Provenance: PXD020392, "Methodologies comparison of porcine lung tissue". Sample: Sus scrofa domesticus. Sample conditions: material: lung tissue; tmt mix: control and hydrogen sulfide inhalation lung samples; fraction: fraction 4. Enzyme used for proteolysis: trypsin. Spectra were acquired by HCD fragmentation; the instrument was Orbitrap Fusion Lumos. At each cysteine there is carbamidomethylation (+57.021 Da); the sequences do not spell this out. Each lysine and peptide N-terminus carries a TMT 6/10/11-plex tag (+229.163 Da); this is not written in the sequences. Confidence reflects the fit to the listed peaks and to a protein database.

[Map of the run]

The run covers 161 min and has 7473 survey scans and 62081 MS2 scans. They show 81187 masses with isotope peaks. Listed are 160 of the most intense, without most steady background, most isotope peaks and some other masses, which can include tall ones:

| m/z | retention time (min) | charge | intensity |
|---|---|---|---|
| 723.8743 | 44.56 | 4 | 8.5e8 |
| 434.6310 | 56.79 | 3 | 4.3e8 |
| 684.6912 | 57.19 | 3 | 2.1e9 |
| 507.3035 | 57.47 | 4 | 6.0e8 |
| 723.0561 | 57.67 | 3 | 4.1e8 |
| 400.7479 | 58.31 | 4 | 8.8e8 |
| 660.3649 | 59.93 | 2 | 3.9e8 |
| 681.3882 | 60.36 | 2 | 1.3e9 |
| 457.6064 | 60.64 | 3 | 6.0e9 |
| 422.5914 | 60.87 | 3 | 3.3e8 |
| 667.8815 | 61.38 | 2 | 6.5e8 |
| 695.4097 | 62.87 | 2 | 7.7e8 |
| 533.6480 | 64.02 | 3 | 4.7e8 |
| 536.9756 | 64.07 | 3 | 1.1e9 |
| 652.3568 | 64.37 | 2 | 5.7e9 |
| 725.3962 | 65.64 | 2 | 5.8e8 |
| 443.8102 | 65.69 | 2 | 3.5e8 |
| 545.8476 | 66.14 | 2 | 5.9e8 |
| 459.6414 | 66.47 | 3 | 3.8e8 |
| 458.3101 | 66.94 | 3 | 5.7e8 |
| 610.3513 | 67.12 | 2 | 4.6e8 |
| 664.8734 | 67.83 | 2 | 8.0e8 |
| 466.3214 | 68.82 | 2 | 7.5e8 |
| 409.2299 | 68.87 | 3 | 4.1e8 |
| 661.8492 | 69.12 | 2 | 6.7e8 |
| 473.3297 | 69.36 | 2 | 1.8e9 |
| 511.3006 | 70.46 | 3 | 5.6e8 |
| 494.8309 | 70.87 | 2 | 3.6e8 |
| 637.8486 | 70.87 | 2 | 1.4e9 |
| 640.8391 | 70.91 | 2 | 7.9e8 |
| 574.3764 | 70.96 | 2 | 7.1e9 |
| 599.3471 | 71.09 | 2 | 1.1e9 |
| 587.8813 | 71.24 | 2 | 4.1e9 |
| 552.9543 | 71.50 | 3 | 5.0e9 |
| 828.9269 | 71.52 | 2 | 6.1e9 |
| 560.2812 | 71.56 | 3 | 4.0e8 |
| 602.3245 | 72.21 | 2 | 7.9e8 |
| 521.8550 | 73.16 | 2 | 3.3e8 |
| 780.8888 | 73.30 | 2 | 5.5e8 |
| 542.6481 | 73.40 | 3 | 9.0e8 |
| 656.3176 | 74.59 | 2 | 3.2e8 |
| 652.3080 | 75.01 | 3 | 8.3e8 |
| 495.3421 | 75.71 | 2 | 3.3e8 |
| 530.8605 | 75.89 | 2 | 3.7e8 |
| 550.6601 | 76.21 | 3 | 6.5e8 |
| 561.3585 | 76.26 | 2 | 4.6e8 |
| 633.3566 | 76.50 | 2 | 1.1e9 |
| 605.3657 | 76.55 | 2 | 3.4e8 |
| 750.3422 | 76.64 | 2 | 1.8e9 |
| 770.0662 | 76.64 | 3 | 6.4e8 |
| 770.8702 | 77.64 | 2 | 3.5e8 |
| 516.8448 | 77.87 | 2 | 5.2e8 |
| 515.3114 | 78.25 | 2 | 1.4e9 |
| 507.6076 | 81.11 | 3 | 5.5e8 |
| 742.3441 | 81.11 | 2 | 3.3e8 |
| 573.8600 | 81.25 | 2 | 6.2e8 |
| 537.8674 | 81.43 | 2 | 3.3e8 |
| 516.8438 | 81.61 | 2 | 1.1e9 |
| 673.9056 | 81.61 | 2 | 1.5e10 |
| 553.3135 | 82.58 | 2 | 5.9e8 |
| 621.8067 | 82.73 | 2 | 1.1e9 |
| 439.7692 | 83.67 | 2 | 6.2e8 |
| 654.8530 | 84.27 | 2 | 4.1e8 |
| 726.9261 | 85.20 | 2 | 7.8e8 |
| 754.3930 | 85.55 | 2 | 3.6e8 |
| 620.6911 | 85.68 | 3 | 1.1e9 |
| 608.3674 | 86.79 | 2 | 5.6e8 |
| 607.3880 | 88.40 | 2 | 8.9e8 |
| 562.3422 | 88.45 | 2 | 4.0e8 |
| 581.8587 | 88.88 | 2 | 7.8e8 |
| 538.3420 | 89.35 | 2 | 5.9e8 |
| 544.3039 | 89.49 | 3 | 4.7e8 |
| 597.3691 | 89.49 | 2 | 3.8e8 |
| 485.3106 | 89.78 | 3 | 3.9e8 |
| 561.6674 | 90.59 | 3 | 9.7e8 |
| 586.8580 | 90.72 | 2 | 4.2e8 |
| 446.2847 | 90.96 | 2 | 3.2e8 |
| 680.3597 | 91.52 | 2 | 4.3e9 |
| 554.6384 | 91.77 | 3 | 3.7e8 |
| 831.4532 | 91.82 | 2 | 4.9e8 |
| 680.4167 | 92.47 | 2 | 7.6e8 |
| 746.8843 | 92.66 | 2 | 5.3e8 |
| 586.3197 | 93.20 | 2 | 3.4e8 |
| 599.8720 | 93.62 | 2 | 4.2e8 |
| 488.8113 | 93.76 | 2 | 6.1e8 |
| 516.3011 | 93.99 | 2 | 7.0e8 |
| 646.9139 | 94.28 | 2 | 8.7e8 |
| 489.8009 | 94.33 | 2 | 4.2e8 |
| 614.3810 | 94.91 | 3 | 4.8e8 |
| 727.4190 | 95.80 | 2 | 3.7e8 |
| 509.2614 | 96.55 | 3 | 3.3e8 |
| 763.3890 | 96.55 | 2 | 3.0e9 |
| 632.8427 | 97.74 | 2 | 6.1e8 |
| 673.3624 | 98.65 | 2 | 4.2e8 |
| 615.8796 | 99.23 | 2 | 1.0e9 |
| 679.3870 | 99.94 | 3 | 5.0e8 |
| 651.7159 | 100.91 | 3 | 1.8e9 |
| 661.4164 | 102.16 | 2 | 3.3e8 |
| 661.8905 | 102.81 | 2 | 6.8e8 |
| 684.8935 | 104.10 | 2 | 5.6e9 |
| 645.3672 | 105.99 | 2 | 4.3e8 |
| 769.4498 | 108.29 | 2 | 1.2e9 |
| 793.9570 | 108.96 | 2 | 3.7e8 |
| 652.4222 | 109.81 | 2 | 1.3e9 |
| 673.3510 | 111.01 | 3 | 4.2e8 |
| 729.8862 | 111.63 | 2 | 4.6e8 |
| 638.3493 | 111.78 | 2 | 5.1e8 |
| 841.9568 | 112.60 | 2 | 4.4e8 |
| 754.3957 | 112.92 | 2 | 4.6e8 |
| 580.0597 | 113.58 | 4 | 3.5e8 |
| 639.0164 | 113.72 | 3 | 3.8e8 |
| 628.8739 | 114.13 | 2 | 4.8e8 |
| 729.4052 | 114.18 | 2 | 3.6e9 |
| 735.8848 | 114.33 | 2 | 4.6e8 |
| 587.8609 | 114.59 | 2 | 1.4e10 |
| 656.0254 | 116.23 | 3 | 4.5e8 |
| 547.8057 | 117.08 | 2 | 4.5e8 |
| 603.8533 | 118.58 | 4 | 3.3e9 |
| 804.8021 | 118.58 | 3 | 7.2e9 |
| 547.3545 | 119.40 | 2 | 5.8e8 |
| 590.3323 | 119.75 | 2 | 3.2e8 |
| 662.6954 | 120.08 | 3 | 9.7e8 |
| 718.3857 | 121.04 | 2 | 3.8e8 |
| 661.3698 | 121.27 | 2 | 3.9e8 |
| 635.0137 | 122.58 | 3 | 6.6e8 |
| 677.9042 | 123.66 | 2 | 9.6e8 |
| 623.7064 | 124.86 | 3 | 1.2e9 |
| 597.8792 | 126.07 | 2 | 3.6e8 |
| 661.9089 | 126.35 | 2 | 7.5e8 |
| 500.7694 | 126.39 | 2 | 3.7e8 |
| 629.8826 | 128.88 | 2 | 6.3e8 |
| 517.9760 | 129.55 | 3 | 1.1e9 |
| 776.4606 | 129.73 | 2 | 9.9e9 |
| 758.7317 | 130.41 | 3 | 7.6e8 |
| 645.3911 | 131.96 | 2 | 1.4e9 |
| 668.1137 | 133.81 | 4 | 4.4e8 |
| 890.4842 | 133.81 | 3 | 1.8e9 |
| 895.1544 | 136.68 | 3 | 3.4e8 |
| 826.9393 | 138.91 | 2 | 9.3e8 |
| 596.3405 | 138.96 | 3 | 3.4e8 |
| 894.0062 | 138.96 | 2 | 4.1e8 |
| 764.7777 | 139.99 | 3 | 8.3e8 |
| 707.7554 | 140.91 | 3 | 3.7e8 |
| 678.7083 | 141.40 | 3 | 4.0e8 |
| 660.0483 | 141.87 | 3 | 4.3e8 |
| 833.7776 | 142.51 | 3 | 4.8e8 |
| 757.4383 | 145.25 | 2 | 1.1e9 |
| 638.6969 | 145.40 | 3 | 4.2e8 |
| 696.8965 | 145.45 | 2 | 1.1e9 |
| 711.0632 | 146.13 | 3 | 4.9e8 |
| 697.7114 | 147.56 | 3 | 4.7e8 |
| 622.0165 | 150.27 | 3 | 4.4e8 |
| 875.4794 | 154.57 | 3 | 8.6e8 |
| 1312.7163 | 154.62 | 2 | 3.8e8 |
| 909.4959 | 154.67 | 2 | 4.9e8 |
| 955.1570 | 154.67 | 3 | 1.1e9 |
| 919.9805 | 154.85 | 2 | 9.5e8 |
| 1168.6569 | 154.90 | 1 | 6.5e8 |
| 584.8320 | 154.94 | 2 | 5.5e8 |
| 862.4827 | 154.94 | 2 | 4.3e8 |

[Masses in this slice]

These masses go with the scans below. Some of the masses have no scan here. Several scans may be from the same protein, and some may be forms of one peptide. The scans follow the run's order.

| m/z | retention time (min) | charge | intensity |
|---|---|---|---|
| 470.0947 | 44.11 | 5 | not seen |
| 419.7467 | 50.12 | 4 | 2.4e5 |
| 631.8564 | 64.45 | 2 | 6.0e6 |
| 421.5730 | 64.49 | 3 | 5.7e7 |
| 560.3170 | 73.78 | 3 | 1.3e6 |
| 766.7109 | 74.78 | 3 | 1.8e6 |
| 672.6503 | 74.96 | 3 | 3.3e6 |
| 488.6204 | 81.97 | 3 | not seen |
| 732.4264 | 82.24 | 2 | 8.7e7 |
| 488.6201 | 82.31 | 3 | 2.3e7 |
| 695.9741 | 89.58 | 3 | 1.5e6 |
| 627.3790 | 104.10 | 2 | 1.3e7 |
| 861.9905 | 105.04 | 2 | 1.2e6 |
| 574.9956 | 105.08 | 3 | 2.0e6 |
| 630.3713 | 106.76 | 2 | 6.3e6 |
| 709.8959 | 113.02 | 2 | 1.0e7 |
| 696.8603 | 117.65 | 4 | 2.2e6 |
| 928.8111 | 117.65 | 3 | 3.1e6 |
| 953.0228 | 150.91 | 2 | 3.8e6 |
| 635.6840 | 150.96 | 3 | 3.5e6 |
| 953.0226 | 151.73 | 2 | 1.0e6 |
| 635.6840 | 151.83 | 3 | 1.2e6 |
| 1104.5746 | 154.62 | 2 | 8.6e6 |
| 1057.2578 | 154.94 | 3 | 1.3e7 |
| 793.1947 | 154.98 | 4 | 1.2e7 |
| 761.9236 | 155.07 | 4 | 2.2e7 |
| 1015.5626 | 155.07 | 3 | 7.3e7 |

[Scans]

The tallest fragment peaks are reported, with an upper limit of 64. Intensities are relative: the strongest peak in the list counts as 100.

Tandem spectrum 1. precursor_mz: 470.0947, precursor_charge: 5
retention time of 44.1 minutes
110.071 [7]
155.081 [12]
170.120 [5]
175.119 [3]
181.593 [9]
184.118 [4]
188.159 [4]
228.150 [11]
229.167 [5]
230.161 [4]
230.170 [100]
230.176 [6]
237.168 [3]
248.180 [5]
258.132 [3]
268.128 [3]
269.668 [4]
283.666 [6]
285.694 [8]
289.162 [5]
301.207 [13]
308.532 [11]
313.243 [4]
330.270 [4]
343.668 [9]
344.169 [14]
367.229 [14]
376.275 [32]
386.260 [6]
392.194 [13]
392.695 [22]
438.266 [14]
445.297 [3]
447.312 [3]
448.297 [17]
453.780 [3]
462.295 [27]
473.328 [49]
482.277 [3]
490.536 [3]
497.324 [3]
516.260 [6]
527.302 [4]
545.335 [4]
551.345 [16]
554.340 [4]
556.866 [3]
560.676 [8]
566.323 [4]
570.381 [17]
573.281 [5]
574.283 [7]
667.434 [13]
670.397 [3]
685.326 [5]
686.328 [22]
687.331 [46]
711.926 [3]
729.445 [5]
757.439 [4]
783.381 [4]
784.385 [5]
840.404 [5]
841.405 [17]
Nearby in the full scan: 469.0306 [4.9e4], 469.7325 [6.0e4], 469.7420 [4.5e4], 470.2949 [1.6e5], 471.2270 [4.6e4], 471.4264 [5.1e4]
Identified fragments:
* 376.275 = y(1) +K
* 473.328 = y(2) +P
* 237.168 = y(2) 2+
* 570.381 = y(3) +P
* 285.694 = y(3) 2+
* 667.434 = y(4) +P
* 367.229 = b(1) +H
* 184.118 = b(1) 2+
* 438.266 = b(2) +A
* 566.323 = b(3) +Q
* 283.666 = b(3) 2+
* 462.295 = b(4) 2+ +K
* 308.532 = b(4) 3+
* 554.340 = b(6) 2+ +PS
* 560.676 = b(9) 3+ +QSK
* 453.780 = b(4)-NH3 2+
* 545.335 = b(6)-H2O 2+
* 757.439 = int PSQSK
* 110.071 = H immonium
* 230.170 = whole tag
Top candidate: HAQKPSQSKPPPK
How sure: 99%
Alternatives: nothing close
From: Probable RNA-binding protein 19 (RBM19, A0A0B8RVJ5)

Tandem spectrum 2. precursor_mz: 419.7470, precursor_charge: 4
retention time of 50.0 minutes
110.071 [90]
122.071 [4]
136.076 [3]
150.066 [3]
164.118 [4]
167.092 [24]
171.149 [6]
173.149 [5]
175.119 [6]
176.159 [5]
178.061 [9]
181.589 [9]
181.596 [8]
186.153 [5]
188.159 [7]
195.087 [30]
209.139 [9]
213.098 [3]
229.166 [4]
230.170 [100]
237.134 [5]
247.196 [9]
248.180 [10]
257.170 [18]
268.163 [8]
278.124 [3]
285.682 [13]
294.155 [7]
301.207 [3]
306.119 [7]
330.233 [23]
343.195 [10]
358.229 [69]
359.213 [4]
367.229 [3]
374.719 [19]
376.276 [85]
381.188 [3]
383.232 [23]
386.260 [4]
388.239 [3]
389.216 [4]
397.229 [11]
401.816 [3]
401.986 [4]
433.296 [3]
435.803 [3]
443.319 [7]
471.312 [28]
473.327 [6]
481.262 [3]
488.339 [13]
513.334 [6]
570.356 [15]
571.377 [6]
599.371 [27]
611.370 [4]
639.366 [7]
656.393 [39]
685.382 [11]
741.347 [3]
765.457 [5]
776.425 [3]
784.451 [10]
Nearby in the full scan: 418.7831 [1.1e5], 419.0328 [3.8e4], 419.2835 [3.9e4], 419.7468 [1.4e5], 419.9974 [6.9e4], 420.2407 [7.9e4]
Identified fragments:
* 376.276 = y(1) +K
* 513.334 = y(2) +H
* 257.170 = y(2) 2+
* 570.356 = y(3) +G
* 285.682 = y(3) 2+
* 685.382 = y(4) +D
* 343.195 = y(4) 2+
* 784.451 = y(5) +V
* 358.229 = b(1) +Q
* 471.312 = b(2) +L
* 599.371 = b(3) +Q
* 656.393 = b(4) +G
* 397.229 = b(5) 2+ +H
* 639.366 = b(4)-NH3
* 776.425 = b(5)-NH3
* 330.233 = a(1)
* 443.319 = a(2)
* 571.377 = a(3)
* 167.092 = int GH-CO
* 195.087 = int GH
* 209.139 = int HV-CO
* 237.134 = int HV
* 294.155 = int GHV
* 110.071 = H immonium
* 230.170 = whole tag
Top candidate: QLQGHVVDGHK
How sure: 99%
Alternatives: nothing close
From: Probable RNA-binding protein 19 (RBM19, A0A0B8RVJ5)

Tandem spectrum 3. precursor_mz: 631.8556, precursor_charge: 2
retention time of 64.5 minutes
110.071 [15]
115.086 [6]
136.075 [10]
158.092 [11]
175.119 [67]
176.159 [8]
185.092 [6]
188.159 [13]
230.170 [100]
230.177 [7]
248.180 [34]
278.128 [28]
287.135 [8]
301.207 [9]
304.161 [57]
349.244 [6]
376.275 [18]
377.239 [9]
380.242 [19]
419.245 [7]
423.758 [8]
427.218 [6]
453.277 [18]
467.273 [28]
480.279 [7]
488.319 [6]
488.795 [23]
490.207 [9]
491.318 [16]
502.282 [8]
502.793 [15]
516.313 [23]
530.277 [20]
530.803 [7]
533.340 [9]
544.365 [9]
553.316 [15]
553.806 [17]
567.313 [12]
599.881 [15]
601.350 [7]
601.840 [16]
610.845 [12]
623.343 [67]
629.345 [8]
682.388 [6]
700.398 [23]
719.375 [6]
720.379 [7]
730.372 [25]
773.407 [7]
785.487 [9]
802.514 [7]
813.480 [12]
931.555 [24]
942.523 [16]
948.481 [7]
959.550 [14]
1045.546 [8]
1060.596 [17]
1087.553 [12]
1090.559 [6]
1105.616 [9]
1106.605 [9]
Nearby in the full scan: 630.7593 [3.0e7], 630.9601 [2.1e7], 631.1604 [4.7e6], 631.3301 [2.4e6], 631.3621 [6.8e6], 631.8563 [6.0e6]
Identified fragments:
* 175.119 = y(1) +R
* 304.161 = y(2) +E
* 730.372 = y(6)
* 377.239 = b(1) +F
* 533.340 = b(2) +R
* 959.550 = b(6)
* 480.279 = b(6) 2+
* 158.092 = y(1)-NH3
* 287.135 = y(2)-NH3
* 516.313 = b(2)-NH3
* 700.398 = b(4)-NH3
* 813.480 = b(5)-NH3
* 942.523 = b(6)-NH3
* 349.244 = a(1)
* 931.555 = a(6)
* 623.343 = precursor-NH3 2+
* 427.218 = int PSLE
* 230.170 = whole tag
Top candidate: FRPSLEER
How sure: 90%
Alternatives: nothing close
From: Catenin alpha-1 (CTNNA1, A0A8D0SRV0)

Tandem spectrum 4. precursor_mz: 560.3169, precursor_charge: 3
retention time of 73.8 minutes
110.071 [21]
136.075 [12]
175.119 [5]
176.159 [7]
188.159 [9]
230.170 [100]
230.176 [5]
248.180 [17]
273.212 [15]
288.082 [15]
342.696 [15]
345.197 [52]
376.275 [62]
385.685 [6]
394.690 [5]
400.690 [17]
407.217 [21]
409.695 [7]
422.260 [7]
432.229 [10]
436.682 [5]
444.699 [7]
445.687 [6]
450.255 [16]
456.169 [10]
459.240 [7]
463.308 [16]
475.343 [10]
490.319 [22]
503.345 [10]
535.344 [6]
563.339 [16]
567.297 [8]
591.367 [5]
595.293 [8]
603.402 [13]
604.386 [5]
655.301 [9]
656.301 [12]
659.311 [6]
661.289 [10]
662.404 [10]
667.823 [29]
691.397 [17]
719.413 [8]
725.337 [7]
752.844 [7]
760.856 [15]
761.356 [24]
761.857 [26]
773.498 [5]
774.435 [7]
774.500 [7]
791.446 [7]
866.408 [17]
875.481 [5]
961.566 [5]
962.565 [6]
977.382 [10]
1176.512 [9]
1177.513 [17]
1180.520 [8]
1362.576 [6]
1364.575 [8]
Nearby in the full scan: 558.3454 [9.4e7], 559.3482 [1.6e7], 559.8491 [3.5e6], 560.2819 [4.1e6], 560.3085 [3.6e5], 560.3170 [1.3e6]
Identified fragments:
* 376.275 = y(1) +K
* 490.319 = y(2) +N
* 603.402 = y(3) +L
* 450.255 = b(2) +GY
* 563.339 = b(3) +I
* 691.397 = b(4) +Q
* 774.435 = b(5)-CH4SO
* 875.481 = b(6)-CH4SO
* 422.260 = a(2)
* 535.344 = a(3)
* 110.071 = H immonium
* 136.075 = Y immonium
* 230.170 = whole tag
Top candidate: GYIQM(ox)THLNK
How sure: 99%
Alternatives: nothing close
From: Multidrug resistance-associated protein 1 (ABCC1, A0A8D0QZX2)

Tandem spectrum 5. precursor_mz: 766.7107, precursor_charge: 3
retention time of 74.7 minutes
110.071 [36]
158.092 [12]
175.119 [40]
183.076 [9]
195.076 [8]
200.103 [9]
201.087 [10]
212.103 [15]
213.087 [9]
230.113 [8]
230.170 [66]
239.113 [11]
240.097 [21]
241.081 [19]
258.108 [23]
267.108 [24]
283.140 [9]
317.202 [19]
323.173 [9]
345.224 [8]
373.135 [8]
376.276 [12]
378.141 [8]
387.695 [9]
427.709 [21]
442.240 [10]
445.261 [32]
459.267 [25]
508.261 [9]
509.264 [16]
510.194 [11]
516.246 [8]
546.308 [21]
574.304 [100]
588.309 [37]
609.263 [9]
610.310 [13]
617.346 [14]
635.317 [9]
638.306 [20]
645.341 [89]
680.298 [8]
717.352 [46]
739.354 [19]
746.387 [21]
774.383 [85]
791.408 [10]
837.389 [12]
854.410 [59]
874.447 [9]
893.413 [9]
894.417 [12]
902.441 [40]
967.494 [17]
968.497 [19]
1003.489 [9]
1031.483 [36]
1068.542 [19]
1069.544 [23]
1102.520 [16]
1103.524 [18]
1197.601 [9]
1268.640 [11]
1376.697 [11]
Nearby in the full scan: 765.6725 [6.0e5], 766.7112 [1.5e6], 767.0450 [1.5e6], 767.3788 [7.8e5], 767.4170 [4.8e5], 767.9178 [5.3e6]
Identified fragments:
* 175.119 = y(1) +R
* 345.224 = y(3) +VA
* 459.267 = y(4) +N
* 588.309 = y(5) +E
* 717.352 = y(6) +E
* 854.410 = y(7) +H
* 427.709 = y(7) 2+
* 967.494 = y(8) +I
* 1068.542 = y(9) +T
* 317.202 = b(1) +S
* 445.261 = b(2) +Q
* 574.304 = b(3) +E
* 645.341 = b(4) +A
* 774.383 = b(5) +E
* 902.441 = b(6) +Q
* 1031.483 = b(7) +E
* 1102.520 = b(8) +A
* 158.092 = y(1)-NH3
* 442.240 = y(4)-NH3
* 837.389 = y(7)-NH3
* 546.308 = a(3)
* 617.346 = a(4)
* 746.387 = a(5)
* 874.447 = a(6)
* 1003.489 = a(7)
* 183.076 = int EA-H2O
* 200.103 = int AQ
* 201.087 = int EA
* 212.103 = int QT-H2O
* 230.113 = int QT
* 239.113 = int HE-CO
* 240.097 = int QE-H2O
* 258.108 = int QE
* 267.108 = int HE
* 373.135 = int EEN
* 510.194 = int HEEN
* 110.071 = H immonium
* 230.170 = whole tag
* 968.497 = y(8) isotope
* 1069.544 = y(9) isotope
* 1103.524 = b(8) isotope
Top candidate: SQEAEQEAQTIHEENVAR
How sure: 99%
Alternatives: nothing close
From: RNA polymerase II associated protein 1 (RPAP1, A0A4X1UV13)

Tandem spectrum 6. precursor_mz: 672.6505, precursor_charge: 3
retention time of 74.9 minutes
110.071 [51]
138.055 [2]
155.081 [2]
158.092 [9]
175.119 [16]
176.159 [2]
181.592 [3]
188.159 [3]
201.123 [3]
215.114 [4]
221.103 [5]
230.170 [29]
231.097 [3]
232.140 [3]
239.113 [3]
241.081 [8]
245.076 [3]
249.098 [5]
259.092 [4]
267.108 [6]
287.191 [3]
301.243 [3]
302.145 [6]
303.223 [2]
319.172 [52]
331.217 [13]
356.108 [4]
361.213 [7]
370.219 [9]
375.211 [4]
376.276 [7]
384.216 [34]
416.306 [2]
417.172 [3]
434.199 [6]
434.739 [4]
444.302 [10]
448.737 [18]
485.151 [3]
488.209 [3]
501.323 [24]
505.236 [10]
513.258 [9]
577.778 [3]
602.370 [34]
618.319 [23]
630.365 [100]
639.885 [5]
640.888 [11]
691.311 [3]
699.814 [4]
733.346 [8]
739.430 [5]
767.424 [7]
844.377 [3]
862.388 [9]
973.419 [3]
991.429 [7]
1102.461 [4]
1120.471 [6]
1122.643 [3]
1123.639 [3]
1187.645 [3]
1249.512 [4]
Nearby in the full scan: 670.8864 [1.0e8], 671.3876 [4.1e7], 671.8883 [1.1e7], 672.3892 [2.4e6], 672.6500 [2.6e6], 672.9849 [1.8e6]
Identified fragments:
* 175.119 = y(1) +R
* 232.140 = y(2) +G
* 319.172 = y(3) +S
* 434.199 = y(4) +D
* 505.236 = y(5) +A
* 618.319 = y(6) +L
* 733.346 = y(7) +D
* 862.388 = y(8) +E
* 991.429 = y(9) +E
* 1120.471 = y(10) +E
* 1249.512 = y(11) +E
* 331.217 = b(1) +T
* 444.302 = b(2) +L
* 501.323 = b(3) +G
* 630.365 = b(4) +E
* 767.424 = b(5) +H
* 384.216 = b(5) 2+
* 448.737 = b(6) 2+ +E
* 513.258 = b(7) 2+ +E
* 577.778 = b(8) 2+ +E
* 699.814 = b(10) 2+ +ED
* 158.092 = y(1)-NH3
* 215.114 = y(2)-NH3
* 302.145 = y(3)-NH3
* 417.172 = y(4)-NH3
* 488.209 = y(5)-NH3
* 844.377 = y(8)-H2O
* 973.419 = y(9)-H2O
* 1102.461 = y(10)-H2O
* 375.211 = b(5)-H2O 2+
* 303.223 = a(1)
* 416.306 = a(2)
* 602.370 = a(4)
* 739.430 = a(5)
* 231.097 = int EE-CO
* 239.113 = int EH-CO
* 241.081 = int EE-H2O
* 245.076 = int ED
* 249.098 = int EH-H2O
* 259.092 = int EE
* 267.108 = int EH
* 110.071 = H immonium
* 230.170 = whole tag
Top candidate: TLGEHEEEEDLADSGR
How sure: 99%
Alternatives: nothing close
From: Probable RNA-binding protein 19 (RBM19, A0A0B8RVJ5)

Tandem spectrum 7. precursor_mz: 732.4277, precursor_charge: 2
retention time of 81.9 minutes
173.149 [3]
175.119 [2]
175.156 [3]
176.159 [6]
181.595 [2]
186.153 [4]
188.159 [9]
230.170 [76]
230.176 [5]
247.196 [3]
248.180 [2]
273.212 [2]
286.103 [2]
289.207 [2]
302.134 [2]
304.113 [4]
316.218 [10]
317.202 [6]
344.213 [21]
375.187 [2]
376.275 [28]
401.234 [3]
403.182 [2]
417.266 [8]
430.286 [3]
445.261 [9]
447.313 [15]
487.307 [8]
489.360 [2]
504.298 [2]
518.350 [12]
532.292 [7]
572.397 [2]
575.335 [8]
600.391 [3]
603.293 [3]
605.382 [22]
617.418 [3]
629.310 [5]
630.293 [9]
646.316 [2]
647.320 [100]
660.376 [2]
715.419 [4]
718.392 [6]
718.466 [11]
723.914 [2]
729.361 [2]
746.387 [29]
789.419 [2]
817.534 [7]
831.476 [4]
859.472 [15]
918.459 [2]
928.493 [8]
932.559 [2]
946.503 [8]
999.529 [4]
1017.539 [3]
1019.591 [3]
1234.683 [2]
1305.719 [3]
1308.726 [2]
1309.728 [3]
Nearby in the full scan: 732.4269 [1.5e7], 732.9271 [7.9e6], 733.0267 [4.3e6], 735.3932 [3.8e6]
Identified fragments:
* 376.275 = y(1) +K
* 447.313 = y(2) +A
* 518.350 = y(3) +A
* 605.382 = y(4) +S
* 718.466 = y(5) +I
* 817.534 = y(6) +V
* 932.559 = y(7) +D
* 1019.591 = y(8) +S
* 344.213 = b(1) +N
* 445.261 = b(2) +T
* 532.292 = b(3) +S
* 647.320 = b(4) +D
* 746.387 = b(5) +V
* 859.472 = b(6) +I
* 946.503 = b(7) +S
* 1017.539 = b(8) +A
* 430.286 = y(2)-NH3
* 629.310 = b(4)-H2O
* 630.293 = b(4)-NH3
* 729.361 = b(5)-NH3
* 928.493 = b(7)-H2O
* 999.529 = b(8)-H2O
* 316.218 = a(1)
* 417.266 = a(2)
* 504.298 = a(3)
* 718.392 = a(5)
* 831.476 = a(6)
* 723.914 = precursor-NH3 2+
* 286.103 = int TSD-H2O
* 302.134 = int SDV
* 304.113 = int TSD
* 403.182 = int TSDV
* 230.170 = whole tag
Top candidate: NTSDVISAAK
How sure: 99%
Alternatives: nothing close
From: Catenin alpha-1 (CTNNA1, A0A8D0SRV0)

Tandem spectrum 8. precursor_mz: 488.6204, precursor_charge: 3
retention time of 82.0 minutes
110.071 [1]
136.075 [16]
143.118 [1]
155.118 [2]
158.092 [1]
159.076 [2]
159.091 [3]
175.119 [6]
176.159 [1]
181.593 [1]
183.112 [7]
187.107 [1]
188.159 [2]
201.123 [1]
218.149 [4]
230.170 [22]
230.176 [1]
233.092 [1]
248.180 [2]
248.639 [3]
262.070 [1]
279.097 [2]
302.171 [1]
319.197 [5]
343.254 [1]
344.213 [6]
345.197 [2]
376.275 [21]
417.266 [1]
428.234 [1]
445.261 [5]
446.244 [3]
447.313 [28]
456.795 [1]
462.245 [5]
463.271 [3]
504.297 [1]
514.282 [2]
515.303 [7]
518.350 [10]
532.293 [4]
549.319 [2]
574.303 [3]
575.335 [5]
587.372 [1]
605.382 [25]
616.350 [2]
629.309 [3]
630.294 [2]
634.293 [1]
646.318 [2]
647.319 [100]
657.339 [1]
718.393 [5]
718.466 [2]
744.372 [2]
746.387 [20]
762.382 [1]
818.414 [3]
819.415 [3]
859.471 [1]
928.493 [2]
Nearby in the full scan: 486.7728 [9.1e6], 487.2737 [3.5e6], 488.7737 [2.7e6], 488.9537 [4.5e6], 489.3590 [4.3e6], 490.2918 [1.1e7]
Same neutral mass as scan 7, in a different charge state and at about the same time. Recurring here: that scan's b(4), b(5), b(6), y(1), y(2), y(3), y(4) and y(5).
Identified fragments:
* 376.275 = y(1) +K
* 447.313 = y(2) +A
* 518.350 = y(3) +A
* 605.382 = y(4) +S
* 718.466 = y(5) +I
* 344.213 = b(1) +N
* 445.261 = b(2) +T
* 532.293 = b(3) +S
* 647.319 = b(4) +D
* 746.387 = b(5) +V
* 859.471 = b(6) +I
* 587.372 = y(4)-H2O
* 428.234 = b(2)-NH3
* 514.282 = b(3)-H2O
* 629.309 = b(4)-H2O
* 630.294 = b(4)-NH3
* 928.493 = b(7)-H2O
* 417.266 = a(2)
* 504.297 = a(3)
* 718.393 = a(5)
* 159.076 = int SA
* 183.112 = int IS-H2O
* 201.123 = int IS
* 230.170 = whole tag
Top candidate: NTSDVISAAK
How sure: 99%
Alternatives: nothing close
From: Catenin alpha-1 (CTNNA1, A0A8D0SRV0)

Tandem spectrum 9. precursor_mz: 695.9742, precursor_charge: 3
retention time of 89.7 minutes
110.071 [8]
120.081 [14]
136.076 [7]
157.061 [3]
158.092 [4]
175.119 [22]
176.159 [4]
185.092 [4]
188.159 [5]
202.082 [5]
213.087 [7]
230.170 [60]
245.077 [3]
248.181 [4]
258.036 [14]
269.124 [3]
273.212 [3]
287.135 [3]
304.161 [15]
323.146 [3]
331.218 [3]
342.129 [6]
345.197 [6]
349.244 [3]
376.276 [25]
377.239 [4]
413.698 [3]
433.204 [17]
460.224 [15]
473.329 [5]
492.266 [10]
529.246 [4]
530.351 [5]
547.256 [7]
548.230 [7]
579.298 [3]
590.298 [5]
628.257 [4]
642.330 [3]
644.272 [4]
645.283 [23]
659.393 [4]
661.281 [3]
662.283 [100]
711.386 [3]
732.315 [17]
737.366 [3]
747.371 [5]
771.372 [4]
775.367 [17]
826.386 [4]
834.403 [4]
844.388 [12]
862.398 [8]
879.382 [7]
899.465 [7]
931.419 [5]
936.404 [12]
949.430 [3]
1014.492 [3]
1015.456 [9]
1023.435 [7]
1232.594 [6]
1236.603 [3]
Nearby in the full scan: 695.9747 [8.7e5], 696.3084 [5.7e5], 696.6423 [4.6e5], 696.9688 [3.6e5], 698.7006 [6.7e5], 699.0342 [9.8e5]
Identified fragments:
* 175.119 = y(1) +R
* 304.161 = y(2) +E
* 433.204 = y(3) +E
* 548.230 = y(4) +D
* 645.283 = y(5) +P
* 323.146 = y(5) 2+
* 732.315 = y(6) +S
* 879.382 = y(7) +F
* 936.404 = y(8) +G
* 1023.435 = y(9) +S
* 345.197 = b(1) +D
* 460.224 = b(2) +D
* 547.256 = b(3) +S
* 662.283 = b(4) +D
* 775.367 = b(5) +L
* 862.398 = b(6) +S
* 949.430 = b(7) +S
* 158.092 = y(1)-NH3
* 287.135 = y(2)-NH3
* 628.257 = y(5)-NH3
* 529.246 = b(3)-H2O
* 644.272 = b(4)-H2O
* 844.388 = b(6)-H2O
* 931.419 = b(7)-H2O
* 747.371 = a(5)
* 834.403 = a(6)
* 185.092 = int SP
* 202.082 = int SN
* 213.087 = int PD
* 245.077 = int DE
* 342.129 = int PDE
* 120.081 = F immonium
* 230.170 = whole tag
Top candidate: DDSDLSSNSGFSPDEER
How sure: 99%
Alternatives: nothing close
From: Serine/threonine-protein phosphatase 4 regulatory subunit 1 (A0A480IL34)

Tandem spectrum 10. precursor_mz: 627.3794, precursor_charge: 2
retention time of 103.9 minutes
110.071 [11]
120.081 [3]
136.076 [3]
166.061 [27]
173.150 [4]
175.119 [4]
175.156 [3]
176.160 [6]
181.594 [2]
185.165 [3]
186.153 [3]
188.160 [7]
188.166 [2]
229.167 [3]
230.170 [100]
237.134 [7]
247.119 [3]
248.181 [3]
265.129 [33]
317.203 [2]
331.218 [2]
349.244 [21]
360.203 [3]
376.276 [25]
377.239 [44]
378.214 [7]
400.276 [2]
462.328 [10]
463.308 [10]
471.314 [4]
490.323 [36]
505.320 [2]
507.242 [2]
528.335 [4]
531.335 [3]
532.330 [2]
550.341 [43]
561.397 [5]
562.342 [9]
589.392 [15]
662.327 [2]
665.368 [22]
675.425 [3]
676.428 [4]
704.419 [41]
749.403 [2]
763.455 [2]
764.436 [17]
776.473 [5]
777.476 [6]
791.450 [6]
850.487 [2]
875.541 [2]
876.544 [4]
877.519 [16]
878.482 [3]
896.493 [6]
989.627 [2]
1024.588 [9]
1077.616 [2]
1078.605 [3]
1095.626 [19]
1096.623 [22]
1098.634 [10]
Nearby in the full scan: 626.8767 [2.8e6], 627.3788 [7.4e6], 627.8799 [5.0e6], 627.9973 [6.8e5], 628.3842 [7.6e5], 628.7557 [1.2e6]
Identified fragments:
* 376.276 = y(1) +K
* 463.308 = y(2) +S
* 550.341 = y(3) +S
* 665.368 = y(4) +D
* 764.436 = y(5) +V
* 877.519 = y(6) +L
* 377.239 = b(1) +F
* 490.323 = b(2) +L
* 589.392 = b(3) +V
* 704.419 = b(4) +D
* 791.450 = b(5) +S
* 878.482 = b(6) +S
* 532.330 = y(3)-H2O
* 349.244 = a(1)
* 462.328 = a(2)
* 561.397 = a(3)
* 676.428 = a(4)
* 763.455 = a(5)
* 850.487 = a(6)
* 120.081 = F immonium
* 230.170 = whole tag
Top candidate: FLVDSSK
How sure: 99%
Alternatives: nothing close
From: Glutathione peroxidase (GPX8, A0A8D1ECL2)

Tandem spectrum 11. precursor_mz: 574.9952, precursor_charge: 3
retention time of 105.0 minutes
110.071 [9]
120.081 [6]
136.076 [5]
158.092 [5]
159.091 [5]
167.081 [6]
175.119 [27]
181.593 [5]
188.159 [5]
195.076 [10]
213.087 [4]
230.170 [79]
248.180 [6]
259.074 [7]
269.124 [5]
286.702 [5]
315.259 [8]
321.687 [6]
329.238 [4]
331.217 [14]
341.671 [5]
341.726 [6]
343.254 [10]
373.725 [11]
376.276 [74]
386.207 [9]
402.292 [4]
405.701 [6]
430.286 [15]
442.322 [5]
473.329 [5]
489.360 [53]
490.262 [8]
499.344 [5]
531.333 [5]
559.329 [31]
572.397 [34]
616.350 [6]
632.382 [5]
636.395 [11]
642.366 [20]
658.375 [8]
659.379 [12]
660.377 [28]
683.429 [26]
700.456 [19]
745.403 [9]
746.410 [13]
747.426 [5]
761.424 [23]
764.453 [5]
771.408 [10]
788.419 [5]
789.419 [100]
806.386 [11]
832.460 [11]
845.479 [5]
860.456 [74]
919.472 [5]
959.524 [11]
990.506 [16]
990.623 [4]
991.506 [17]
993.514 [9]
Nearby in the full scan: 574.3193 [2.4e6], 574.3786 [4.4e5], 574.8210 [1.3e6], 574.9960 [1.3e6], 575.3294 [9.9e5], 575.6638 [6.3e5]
Identified fragments:
* 376.276 = y(1) +K
* 489.360 = y(2) +L
* 636.395 = y(3) +M(ox)
* 764.453 = y(4) +Q
* 331.217 = b(1) +T
* 430.286 = b(2) +V
* 559.329 = b(3) +E
* 660.377 = b(4) +T
* 789.419 = b(5) +E
* 860.456 = b(6) +A
* 959.524 = b(7) +V
* 572.397 = y(3)-CH4SO
* 700.456 = y(4)-CH4SO
* 747.426 = y(4)-NH3
* 642.366 = b(4)-H2O
* 771.408 = b(5)-H2O
* 402.292 = a(2)
* 531.333 = a(3)
* 632.382 = a(4)
* 761.424 = a(5)
* 832.460 = a(6)
* 230.170 = whole tag
Top candidate: TVETEAVQM(ox)LK
How sure: 99%
Alternatives: nothing close
From: Serine/threonine-protein phosphatase 2A 56 kDa regulatory subunit (PPP2R5D, A0A8D0XLY1)

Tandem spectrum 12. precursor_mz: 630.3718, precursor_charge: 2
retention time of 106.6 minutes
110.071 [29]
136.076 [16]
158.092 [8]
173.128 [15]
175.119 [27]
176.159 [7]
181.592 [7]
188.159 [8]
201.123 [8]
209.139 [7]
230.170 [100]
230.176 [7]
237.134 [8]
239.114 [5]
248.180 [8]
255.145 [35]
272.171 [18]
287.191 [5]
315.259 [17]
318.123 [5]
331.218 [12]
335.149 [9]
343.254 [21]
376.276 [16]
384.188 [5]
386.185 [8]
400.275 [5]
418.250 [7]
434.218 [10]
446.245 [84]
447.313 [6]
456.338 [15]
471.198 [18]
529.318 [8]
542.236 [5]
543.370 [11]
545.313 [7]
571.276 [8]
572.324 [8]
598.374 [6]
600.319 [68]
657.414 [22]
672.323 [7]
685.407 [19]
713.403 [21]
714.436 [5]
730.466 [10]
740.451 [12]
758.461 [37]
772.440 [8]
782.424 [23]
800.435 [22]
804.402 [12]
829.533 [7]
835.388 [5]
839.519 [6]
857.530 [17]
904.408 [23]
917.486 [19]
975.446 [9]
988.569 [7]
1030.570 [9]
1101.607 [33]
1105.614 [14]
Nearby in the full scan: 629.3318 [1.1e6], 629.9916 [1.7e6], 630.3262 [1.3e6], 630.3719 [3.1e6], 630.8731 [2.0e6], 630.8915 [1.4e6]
Identified fragments:
* 175.119 = y(1) +R
* 272.171 = y(2) +P
* 804.402 = y(7)
* 917.486 = y(8) +L
* 343.254 = b(1) +L
* 456.338 = b(2) +L
* 543.370 = b(3) +S
* 657.414 = b(4) +N
* 758.461 = b(5) +T
* 857.530 = b(6) +V
* 988.569 = b(7) +M
* 158.092 = y(1)-NH3
* 255.145 = y(2)-NH3
* 386.185 = y(3)-NH3
* 740.451 = b(5)-H2O
* 839.519 = b(6)-H2O
* 315.259 = a(1)
* 730.466 = a(5)
* 829.533 = a(6)
* 230.170 = whole tag
Top candidate: LLSNTVMPR
How sure: 99%
Alternatives: nothing close
From: Catenin alpha-1 (CTNNA1, A0A8D0SRV0)

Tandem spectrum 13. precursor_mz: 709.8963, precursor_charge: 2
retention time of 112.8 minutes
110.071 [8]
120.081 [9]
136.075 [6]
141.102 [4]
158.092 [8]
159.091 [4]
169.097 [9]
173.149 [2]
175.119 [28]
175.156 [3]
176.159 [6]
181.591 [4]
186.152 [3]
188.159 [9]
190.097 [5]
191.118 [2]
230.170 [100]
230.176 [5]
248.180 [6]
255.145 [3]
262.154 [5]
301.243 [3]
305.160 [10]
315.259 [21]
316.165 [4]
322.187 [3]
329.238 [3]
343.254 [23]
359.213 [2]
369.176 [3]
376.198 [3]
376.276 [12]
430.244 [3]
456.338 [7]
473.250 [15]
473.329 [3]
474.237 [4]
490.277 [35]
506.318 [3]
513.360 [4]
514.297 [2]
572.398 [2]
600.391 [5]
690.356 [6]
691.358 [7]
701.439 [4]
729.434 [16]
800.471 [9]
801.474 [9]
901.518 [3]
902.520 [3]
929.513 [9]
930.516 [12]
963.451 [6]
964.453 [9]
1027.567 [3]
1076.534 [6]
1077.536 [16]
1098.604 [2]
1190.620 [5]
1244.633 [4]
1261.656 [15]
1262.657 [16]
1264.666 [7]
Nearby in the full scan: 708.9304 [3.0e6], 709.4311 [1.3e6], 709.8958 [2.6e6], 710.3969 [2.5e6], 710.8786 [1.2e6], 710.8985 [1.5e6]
Identified fragments:
* 175.119 = y(1) +R
* 322.187 = y(2) +F
* 490.277 = y(4) +PA
* 690.356 = y(6) +AE
* 963.451 = y(9) +GSE
* 1076.534 = y(10) +L
* 343.254 = b(1) +I
* 456.338 = b(2) +L
* 513.360 = b(3) +G
* 600.391 = b(4) +S
* 729.434 = b(5) +E
* 800.471 = b(6) +A
* 929.513 = b(7) +E
* 158.092 = y(1)-NH3
* 305.160 = y(2)-NH3
* 376.198 = y(3)-NH3
* 473.250 = y(4)-NH3
* 315.259 = a(1)
* 572.398 = a(4)
* 701.439 = a(5)
* 901.518 = a(7)
* 316.165 = int PAF
* 369.176 = int AEPA
* 120.081 = F immonium
* 230.170 = whole tag
Top candidate: ILGSEAEPAFR
How sure: 99%
Alternatives: nothing close
From: Glutathione peroxidase (GPX8, A0A8D1ECL2)

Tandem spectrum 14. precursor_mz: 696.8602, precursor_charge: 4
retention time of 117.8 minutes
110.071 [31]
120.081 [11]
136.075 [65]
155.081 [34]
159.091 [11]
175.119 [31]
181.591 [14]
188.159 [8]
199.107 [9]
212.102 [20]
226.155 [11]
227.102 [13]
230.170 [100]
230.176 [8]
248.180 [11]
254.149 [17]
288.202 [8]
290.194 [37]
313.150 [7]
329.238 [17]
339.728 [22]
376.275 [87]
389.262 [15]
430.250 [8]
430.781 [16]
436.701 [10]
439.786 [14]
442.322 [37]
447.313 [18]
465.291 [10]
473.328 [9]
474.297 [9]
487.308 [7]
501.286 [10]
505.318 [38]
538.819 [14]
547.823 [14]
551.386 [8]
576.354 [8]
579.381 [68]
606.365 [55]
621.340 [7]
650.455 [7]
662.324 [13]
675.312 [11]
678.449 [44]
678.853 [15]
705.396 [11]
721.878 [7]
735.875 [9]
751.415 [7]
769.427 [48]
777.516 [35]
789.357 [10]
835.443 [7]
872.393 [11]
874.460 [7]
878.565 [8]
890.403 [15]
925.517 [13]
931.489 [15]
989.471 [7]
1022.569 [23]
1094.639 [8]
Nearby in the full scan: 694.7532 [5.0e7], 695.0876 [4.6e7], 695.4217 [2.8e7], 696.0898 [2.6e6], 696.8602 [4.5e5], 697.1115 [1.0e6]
Identified fragments:
* 376.275 = y(1) +K
* 505.318 = y(2) +E
* 606.365 = y(3) +T
* 769.427 = y(4) +Y
* 925.517 = y(6) +GV
* 1022.569 = y(7) +P
* 329.238 = b(1) +V
* 442.322 = b(2) +I
* 579.381 = b(3) +H
* 290.194 = b(3) 2+
* 678.449 = b(4) +V
* 339.728 = b(4) 2+
* 777.516 = b(5) +V
* 389.262 = b(5) 2+
* 878.565 = b(6) +T
* 439.786 = b(6) 2+
* 1094.639 = b(8) +SE
* 547.823 = b(8) 2+
* 621.340 = b(9) 2+ +M(ox)
* 678.853 = b(10) 2+ +D
* 735.875 = b(11) 2+ +N
* 487.308 = y(2)-H2O
* 751.415 = y(4)-H2O
* 430.781 = b(6)-H2O 2+
* 474.297 = b(7)-H2O 2+
* 538.819 = b(8)-H2O 2+
* 551.386 = a(3)
* 650.455 = a(4)
* 155.081 = int PG
* 199.107 = int EP-CO
* 227.102 = int EP
* 254.149 = int PGV
* 110.071 = H immonium
* 136.075 = Y immonium
* 230.170 = whole tag
Top candidate: VIHVVTSEM(ox)DNYEPGVYTEK
How sure: 99%
Alternatives: nothing close
From: Catenin alpha-1 (CTNNA1, A0A8D0SRV0)

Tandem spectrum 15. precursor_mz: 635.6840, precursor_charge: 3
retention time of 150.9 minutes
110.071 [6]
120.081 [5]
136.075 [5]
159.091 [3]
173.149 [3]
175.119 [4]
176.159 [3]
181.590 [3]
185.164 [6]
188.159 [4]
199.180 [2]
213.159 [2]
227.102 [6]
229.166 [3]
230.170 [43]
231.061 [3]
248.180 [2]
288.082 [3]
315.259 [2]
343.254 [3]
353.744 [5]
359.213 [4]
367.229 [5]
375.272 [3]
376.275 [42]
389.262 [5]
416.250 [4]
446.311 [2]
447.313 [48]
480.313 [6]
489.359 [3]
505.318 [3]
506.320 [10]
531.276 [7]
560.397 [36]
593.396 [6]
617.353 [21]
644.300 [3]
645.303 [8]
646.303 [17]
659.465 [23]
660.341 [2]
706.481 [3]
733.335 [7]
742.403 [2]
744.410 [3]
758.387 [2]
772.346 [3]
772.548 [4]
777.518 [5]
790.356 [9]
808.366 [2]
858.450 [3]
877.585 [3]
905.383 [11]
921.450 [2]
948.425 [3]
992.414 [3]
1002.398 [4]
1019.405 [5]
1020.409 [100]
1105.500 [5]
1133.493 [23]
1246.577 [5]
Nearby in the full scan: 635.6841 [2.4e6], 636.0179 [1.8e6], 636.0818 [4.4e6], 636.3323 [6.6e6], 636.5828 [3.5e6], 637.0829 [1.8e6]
Identified fragments:
* 376.275 = y(1) +K
* 447.313 = y(2) +A
* 560.397 = y(3) +L
* 659.465 = y(4) +V
* 772.548 = y(5) +I
* 416.250 = b(1) +W
* 531.276 = b(2) +D
* 646.303 = b(3) +D
* 733.335 = b(4) +S
* 790.356 = b(5) +G
* 905.383 = b(6) +N(deam)
* 1020.409 = b(7) +D
* 1133.493 = b(8) +I
* 1246.577 = b(9) +I
* 772.346 = b(5)-H2O
* 1002.398 = b(7)-H2O
* 992.414 = a(7)
* 1105.500 = a(8)
* 185.164 = int IV-CO
* 213.159 = int IV
* 231.061 = int DD
* 288.082 = int GN(deam)D
* 159.091 = W immonium
* 230.170 = whole tag
Top candidate: WDDSGN(deam)DIIVLAK
How sure: 99%
Alternatives: nothing close
From: Catenin alpha-1 (CTNNA1, A0A8D0SRV0)

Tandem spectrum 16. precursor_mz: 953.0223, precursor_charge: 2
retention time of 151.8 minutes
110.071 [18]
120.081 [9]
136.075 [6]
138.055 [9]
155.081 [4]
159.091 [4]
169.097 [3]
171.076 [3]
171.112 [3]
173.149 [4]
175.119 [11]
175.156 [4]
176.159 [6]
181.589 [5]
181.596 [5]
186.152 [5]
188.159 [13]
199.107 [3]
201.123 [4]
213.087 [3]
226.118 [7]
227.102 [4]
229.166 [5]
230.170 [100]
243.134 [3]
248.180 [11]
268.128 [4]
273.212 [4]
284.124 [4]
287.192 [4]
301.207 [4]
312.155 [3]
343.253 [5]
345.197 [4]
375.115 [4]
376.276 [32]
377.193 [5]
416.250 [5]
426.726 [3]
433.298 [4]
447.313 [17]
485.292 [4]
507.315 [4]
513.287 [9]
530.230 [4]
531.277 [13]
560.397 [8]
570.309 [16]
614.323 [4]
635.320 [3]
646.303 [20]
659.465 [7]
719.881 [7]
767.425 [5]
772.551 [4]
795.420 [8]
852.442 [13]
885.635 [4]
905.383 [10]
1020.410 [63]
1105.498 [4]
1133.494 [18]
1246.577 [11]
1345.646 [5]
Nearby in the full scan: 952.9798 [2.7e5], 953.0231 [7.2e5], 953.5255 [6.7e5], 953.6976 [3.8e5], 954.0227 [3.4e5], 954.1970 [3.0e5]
Same neutral mass as scan 15, in a different charge state. Shared peaks include that scan's b(7), b(8), b(9), y(1), y(2), y(3), y(4) and y(5).
Identified fragments:
* 376.276 = y(1) +K
* 447.313 = y(2) +A
* 560.397 = y(3) +L
* 659.465 = y(4) +V
* 772.551 = y(5) +I
* 885.635 = y(6) +I
* 416.250 = b(1) +W
* 531.277 = b(2) +D
* 646.303 = b(3) +D
* 905.383 = b(6) +SGN(deam)
* 1020.410 = b(7) +D
* 1133.494 = b(8) +I
* 1246.577 = b(9) +I
* 1345.646 = b(10) +V
* 1105.498 = a(8)
* 375.115 = int DDSG
* 159.091 = W immonium
* 230.170 = whole tag
Top candidate: WDDSGN(deam)DIIVLAK
How sure: 95%
Alternatives: nothing close
From: Catenin alpha-1 (CTNNA1, A0A8D0SRV0)

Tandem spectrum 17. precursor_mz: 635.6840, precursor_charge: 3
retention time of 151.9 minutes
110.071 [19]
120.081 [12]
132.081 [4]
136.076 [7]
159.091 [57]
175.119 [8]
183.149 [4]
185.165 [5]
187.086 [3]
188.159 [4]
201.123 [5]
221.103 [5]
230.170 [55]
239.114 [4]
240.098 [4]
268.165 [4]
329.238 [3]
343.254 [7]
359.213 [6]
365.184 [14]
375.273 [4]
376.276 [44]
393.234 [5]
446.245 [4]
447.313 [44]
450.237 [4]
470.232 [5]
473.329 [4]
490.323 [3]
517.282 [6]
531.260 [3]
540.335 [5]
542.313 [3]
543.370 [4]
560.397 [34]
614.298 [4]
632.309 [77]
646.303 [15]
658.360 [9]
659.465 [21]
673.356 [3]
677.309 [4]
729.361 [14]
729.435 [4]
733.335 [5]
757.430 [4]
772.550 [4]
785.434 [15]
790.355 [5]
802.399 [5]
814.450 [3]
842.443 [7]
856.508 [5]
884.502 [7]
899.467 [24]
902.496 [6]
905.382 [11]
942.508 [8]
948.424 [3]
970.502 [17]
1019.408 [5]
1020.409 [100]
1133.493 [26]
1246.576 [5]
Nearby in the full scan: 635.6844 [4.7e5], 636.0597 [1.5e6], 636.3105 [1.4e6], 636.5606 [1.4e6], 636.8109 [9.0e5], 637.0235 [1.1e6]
Same precursor as scan 15. The peaks in common include that scan's b(7), b(8), b(9), y(1), y(2), y(3), y(4) and y(5).
Identified fragments:
* 376.276 = y(1) +K
* 447.313 = y(2) +A
* 560.397 = y(3) +L
* 659.465 = y(4) +V
* 772.550 = y(5) +I
* 646.303 = b(3) +WDD
* 733.335 = b(4) +S
* 790.355 = b(5) +G
* 905.382 = b(6) +N(deam)
* 1020.409 = b(7) +D
* 1133.493 = b(8) +I
* 1246.576 = b(9) +I
* 543.370 = y(3)-NH3
* 159.091 = W immonium
* 230.170 = whole tag
Top candidate: WDDSGN(deam)DIIVLAK
How sure: 99%
Alternatives: nothing close
From: Catenin alpha-1 (CTNNA1, A0A8D0SRV0)

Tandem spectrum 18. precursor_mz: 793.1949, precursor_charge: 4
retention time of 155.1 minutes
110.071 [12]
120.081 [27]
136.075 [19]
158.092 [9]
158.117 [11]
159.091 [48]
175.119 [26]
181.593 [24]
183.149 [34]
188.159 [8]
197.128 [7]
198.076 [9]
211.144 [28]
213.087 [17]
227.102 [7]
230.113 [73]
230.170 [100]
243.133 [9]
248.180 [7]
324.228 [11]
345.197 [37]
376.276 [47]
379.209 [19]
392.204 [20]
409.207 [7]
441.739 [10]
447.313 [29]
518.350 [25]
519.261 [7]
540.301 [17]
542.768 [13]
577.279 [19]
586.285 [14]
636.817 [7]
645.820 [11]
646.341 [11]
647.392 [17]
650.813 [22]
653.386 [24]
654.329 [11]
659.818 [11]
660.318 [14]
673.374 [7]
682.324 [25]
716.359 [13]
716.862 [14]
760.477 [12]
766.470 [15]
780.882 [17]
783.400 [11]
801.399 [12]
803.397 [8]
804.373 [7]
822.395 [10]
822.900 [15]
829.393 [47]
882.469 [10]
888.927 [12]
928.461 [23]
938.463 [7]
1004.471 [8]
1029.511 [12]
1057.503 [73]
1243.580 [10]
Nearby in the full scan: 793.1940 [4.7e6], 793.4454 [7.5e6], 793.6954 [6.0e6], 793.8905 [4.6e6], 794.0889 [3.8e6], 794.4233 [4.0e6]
Identified fragments:
* 376.276 = y(1) +K
* 447.313 = y(2) +A
* 518.350 = y(3) +A
* 647.392 = y(4) +E
* 760.477 = y(5) +I
* 646.341 = b(4)
* 783.400 = b(5) +H
* 392.204 = b(5) 2+
* 882.469 = b(6) +V
* 441.739 = b(6) 2+
* 542.768 = b(8) 2+ +SD
* 586.285 = b(9) 2+ +S
* 659.818 = b(10) 2+ +F
* 716.359 = b(11) 2+ +L
* 780.882 = b(12) 2+ +E
* 577.279 = b(9)-H2O 2+
* 650.813 = b(10)-H2O 2+
* 822.395 = b(13)-H2O 2+
* 324.228 = int PLL
* 110.071 = H immonium
* 120.081 = F immonium
* 230.170 = whole tag
* 660.318 = b(10) 2+ isotope
* 716.862 = b(11) 2+ isotope
* 822.900 = b(13)-H2O 2+ isotope
Top candidate: AVMDHVSDSFLETNVPLLVLIEAAK
How sure: 99%
Alternatives: nothing close
From: Catenin alpha-1 (CTNNA1, A0A8D0SRV0)

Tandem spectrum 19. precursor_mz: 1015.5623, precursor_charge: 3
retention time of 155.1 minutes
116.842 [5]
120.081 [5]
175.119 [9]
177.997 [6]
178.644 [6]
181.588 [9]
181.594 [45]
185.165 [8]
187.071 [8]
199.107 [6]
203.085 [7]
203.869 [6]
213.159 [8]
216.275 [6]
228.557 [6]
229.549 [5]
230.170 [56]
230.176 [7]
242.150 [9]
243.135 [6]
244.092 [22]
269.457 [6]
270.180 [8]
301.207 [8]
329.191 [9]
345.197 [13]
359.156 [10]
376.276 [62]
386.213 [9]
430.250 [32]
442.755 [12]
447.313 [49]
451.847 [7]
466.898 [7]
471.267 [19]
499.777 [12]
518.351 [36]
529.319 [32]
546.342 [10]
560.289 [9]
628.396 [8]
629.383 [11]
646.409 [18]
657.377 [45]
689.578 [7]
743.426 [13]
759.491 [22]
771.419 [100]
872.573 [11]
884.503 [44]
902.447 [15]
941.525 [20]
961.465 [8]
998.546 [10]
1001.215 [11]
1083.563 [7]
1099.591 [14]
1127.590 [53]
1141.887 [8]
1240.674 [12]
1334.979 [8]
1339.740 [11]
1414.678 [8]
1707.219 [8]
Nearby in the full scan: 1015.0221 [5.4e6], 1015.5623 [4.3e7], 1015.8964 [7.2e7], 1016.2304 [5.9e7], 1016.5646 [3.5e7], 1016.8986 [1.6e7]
Identified fragments:
* 376.276 = y(1) +K
* 447.313 = y(2) +A
* 518.351 = y(3) +A
* 646.409 = y(4) +Q
* 759.491 = y(5) +I
* 872.573 = y(6) +L
* 301.207 = b(1) +A
* 430.250 = b(2) +E
* 529.319 = b(3) +V
* 657.377 = b(4) +Q
* 771.419 = b(5) +N
* 884.503 = b(6) +L
* 941.525 = b(7) +G
* 998.546 = b(8) +G
* 1127.590 = b(9) +E
* 1240.674 = b(10) +L
* 1339.740 = b(11) +V
* 628.396 = y(4)-H2O
* 629.383 = y(4)-NH3
* 743.426 = a(5)
* 1099.591 = a(9)
* 185.165 = int LV-CO
* 187.071 = int GE
* 203.085 = int AM
* 213.159 = int LV
* 242.150 = int IQ
* 243.135 = int EL
* 244.092 = int GGE
* 359.156 = int SGVD
* 230.170 = whole tag
Top candidate: AEVQNLGGELVVSGVDSAMSLIQAAK
How sure: 99%
Alternatives: nothing close
From: Catenin alpha-1 (CTNNA1, A0A8D0SRV0)

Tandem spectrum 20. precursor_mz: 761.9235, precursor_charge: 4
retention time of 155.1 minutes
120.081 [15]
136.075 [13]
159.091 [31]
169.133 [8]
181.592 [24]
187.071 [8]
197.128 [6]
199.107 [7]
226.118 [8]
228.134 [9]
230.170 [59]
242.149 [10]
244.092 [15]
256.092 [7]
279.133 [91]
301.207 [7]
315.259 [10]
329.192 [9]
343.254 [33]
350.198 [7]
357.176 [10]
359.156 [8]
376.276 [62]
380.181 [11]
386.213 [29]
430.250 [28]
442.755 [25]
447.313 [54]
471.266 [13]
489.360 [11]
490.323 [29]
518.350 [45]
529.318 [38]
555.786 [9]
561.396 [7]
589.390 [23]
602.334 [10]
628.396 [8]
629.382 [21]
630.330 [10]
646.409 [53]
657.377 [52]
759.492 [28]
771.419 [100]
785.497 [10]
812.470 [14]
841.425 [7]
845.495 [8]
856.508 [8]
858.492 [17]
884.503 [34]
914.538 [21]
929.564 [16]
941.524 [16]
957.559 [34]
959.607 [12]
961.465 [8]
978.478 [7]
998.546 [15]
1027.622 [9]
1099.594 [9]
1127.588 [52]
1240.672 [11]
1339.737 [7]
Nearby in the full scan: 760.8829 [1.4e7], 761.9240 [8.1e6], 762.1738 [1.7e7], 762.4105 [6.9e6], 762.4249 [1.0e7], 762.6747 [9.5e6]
Same neutral mass as scan 19, in a different charge state and at about the same time. Shared peaks include that scan's b(9), b(10), b(11), y(1), y(2), y(3), y(4) and y(5).
Identified fragments:
* 376.276 = y(1) +K
* 447.313 = y(2) +A
* 518.350 = y(3) +A
* 646.409 = y(4) +Q
* 759.492 = y(5) +I
* 959.607 = y(7) +SL
* 301.207 = b(1) +A
* 430.250 = b(2) +E
* 529.318 = b(3) +V
* 657.377 = b(4) +Q
* 771.419 = b(5) +N
* 884.503 = b(6) +L
* 941.524 = b(7) +G
* 998.546 = b(8) +G
* 1127.588 = b(9) +E
* 1240.672 = b(10) +L
* 1339.737 = b(11) +V
* 628.396 = y(4)-H2O
* 629.382 = y(4)-NH3
* 856.508 = a(6)
* 1099.594 = a(9)
* 187.071 = int GE
* 228.134 = int VQ
* 242.149 = int IQ
* 244.092 = int GGE
* 357.176 = int EVQ
* 359.156 = int SGVD
* 230.170 = whole tag
Top candidate: AEVQNLGGELVVSGVDSAMSLIQAAK
How sure: 99%
Alternatives: nothing close
From: Catenin alpha-1 (CTNNA1, A0A8D0SRV0)

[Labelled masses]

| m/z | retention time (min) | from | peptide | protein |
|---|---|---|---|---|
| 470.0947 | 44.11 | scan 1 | HAQKPSQSKPPPK | RBM19 |
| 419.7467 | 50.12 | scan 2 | QLQGHVVDGHK | RBM19 |
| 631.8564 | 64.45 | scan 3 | FRPSLEER | CTNNA1 |
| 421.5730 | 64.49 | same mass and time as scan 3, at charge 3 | FRPSLEER | CTNNA1 |
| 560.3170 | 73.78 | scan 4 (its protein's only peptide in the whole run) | GYIQM(ox)THLNK | ABCC1 (rests on one peptide) |
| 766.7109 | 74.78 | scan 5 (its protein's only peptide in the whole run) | SQEAEQEAQTIHEENVAR | RPAP1 (rests on one peptide) |
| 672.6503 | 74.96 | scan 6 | TLGEHEEEEDLADSGR | RBM19 |
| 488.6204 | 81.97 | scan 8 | NTSDVISAAK | CTNNA1 |
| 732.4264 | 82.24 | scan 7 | NTSDVISAAK | CTNNA1 |
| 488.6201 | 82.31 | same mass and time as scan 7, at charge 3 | NTSDVISAAK | CTNNA1 |
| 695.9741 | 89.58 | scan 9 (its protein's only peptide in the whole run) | DDSDLSSNSGFSPDEER | Serine/threonine-protein phosphatase 4 regulatory subunit 1 (A0A480IL34) (rests on one peptide) |
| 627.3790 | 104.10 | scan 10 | FLVDSSK | GPX8 |
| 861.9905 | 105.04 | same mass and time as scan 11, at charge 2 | TVETEAVQM(ox)LK | PPP2R5D |
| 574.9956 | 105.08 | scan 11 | TVETEAVQM(ox)LK | PPP2R5D |
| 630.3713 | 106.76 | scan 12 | LLSNTVMPR | CTNNA1 |
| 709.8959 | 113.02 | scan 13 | ILGSEAEPAFR | GPX8 |
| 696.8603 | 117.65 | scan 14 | VIHVVTSEM(ox)DNYEPGVYTEK | CTNNA1 |
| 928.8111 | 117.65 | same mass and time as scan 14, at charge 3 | VIHVVTSEM(ox)DNYEPGVYTEK | CTNNA1 |
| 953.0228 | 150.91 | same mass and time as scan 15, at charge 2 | WDDSGN(deam)DIIVLAK | CTNNA1 |
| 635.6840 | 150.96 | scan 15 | WDDSGN(deam)DIIVLAK | CTNNA1 |
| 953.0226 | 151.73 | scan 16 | WDDSGN(deam)DIIVLAK | CTNNA1 |
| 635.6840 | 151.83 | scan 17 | WDDSGN(deam)DIIVLAK | CTNNA1 |
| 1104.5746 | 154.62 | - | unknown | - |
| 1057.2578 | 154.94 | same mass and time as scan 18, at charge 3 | AVMDHVSDSFLETNVPLLVLIEAAK | CTNNA1 |
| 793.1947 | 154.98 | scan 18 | AVMDHVSDSFLETNVPLLVLIEAAK | CTNNA1 |
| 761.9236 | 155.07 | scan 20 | AEVQNLGGELVVSGVDSAMSLIQAAK | CTNNA1 |
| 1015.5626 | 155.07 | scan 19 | AEVQNLGGELVVSGVDSAMSLIQAAK | CTNNA1 |

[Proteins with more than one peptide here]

- Scans 1, 2 and 6: 3 peptides of Probable RNA-binding protein 19 (RBM19, A0A0B8RVJ5). These scans cover residues 92-104, 370-385 and 773-783 of its 940 residues.
- Scans 3, 7, 8, 12, 14, 15, 16, 17, 18, 19 and 20: 7 peptides of Catenin alpha-1 (CTNNA1, A0A8D0SRV0). These scans cover residues 485-492, 569-593, 736-755, 762-770, 889-901, 922-931 and 982-1007 of its 1090 residues.
- Scans 10 and 13: 2 peptides of Glutathione peroxidase (GPX8, A0A8D1ECL2). These scans cover residues 145-162 of its 212 residues.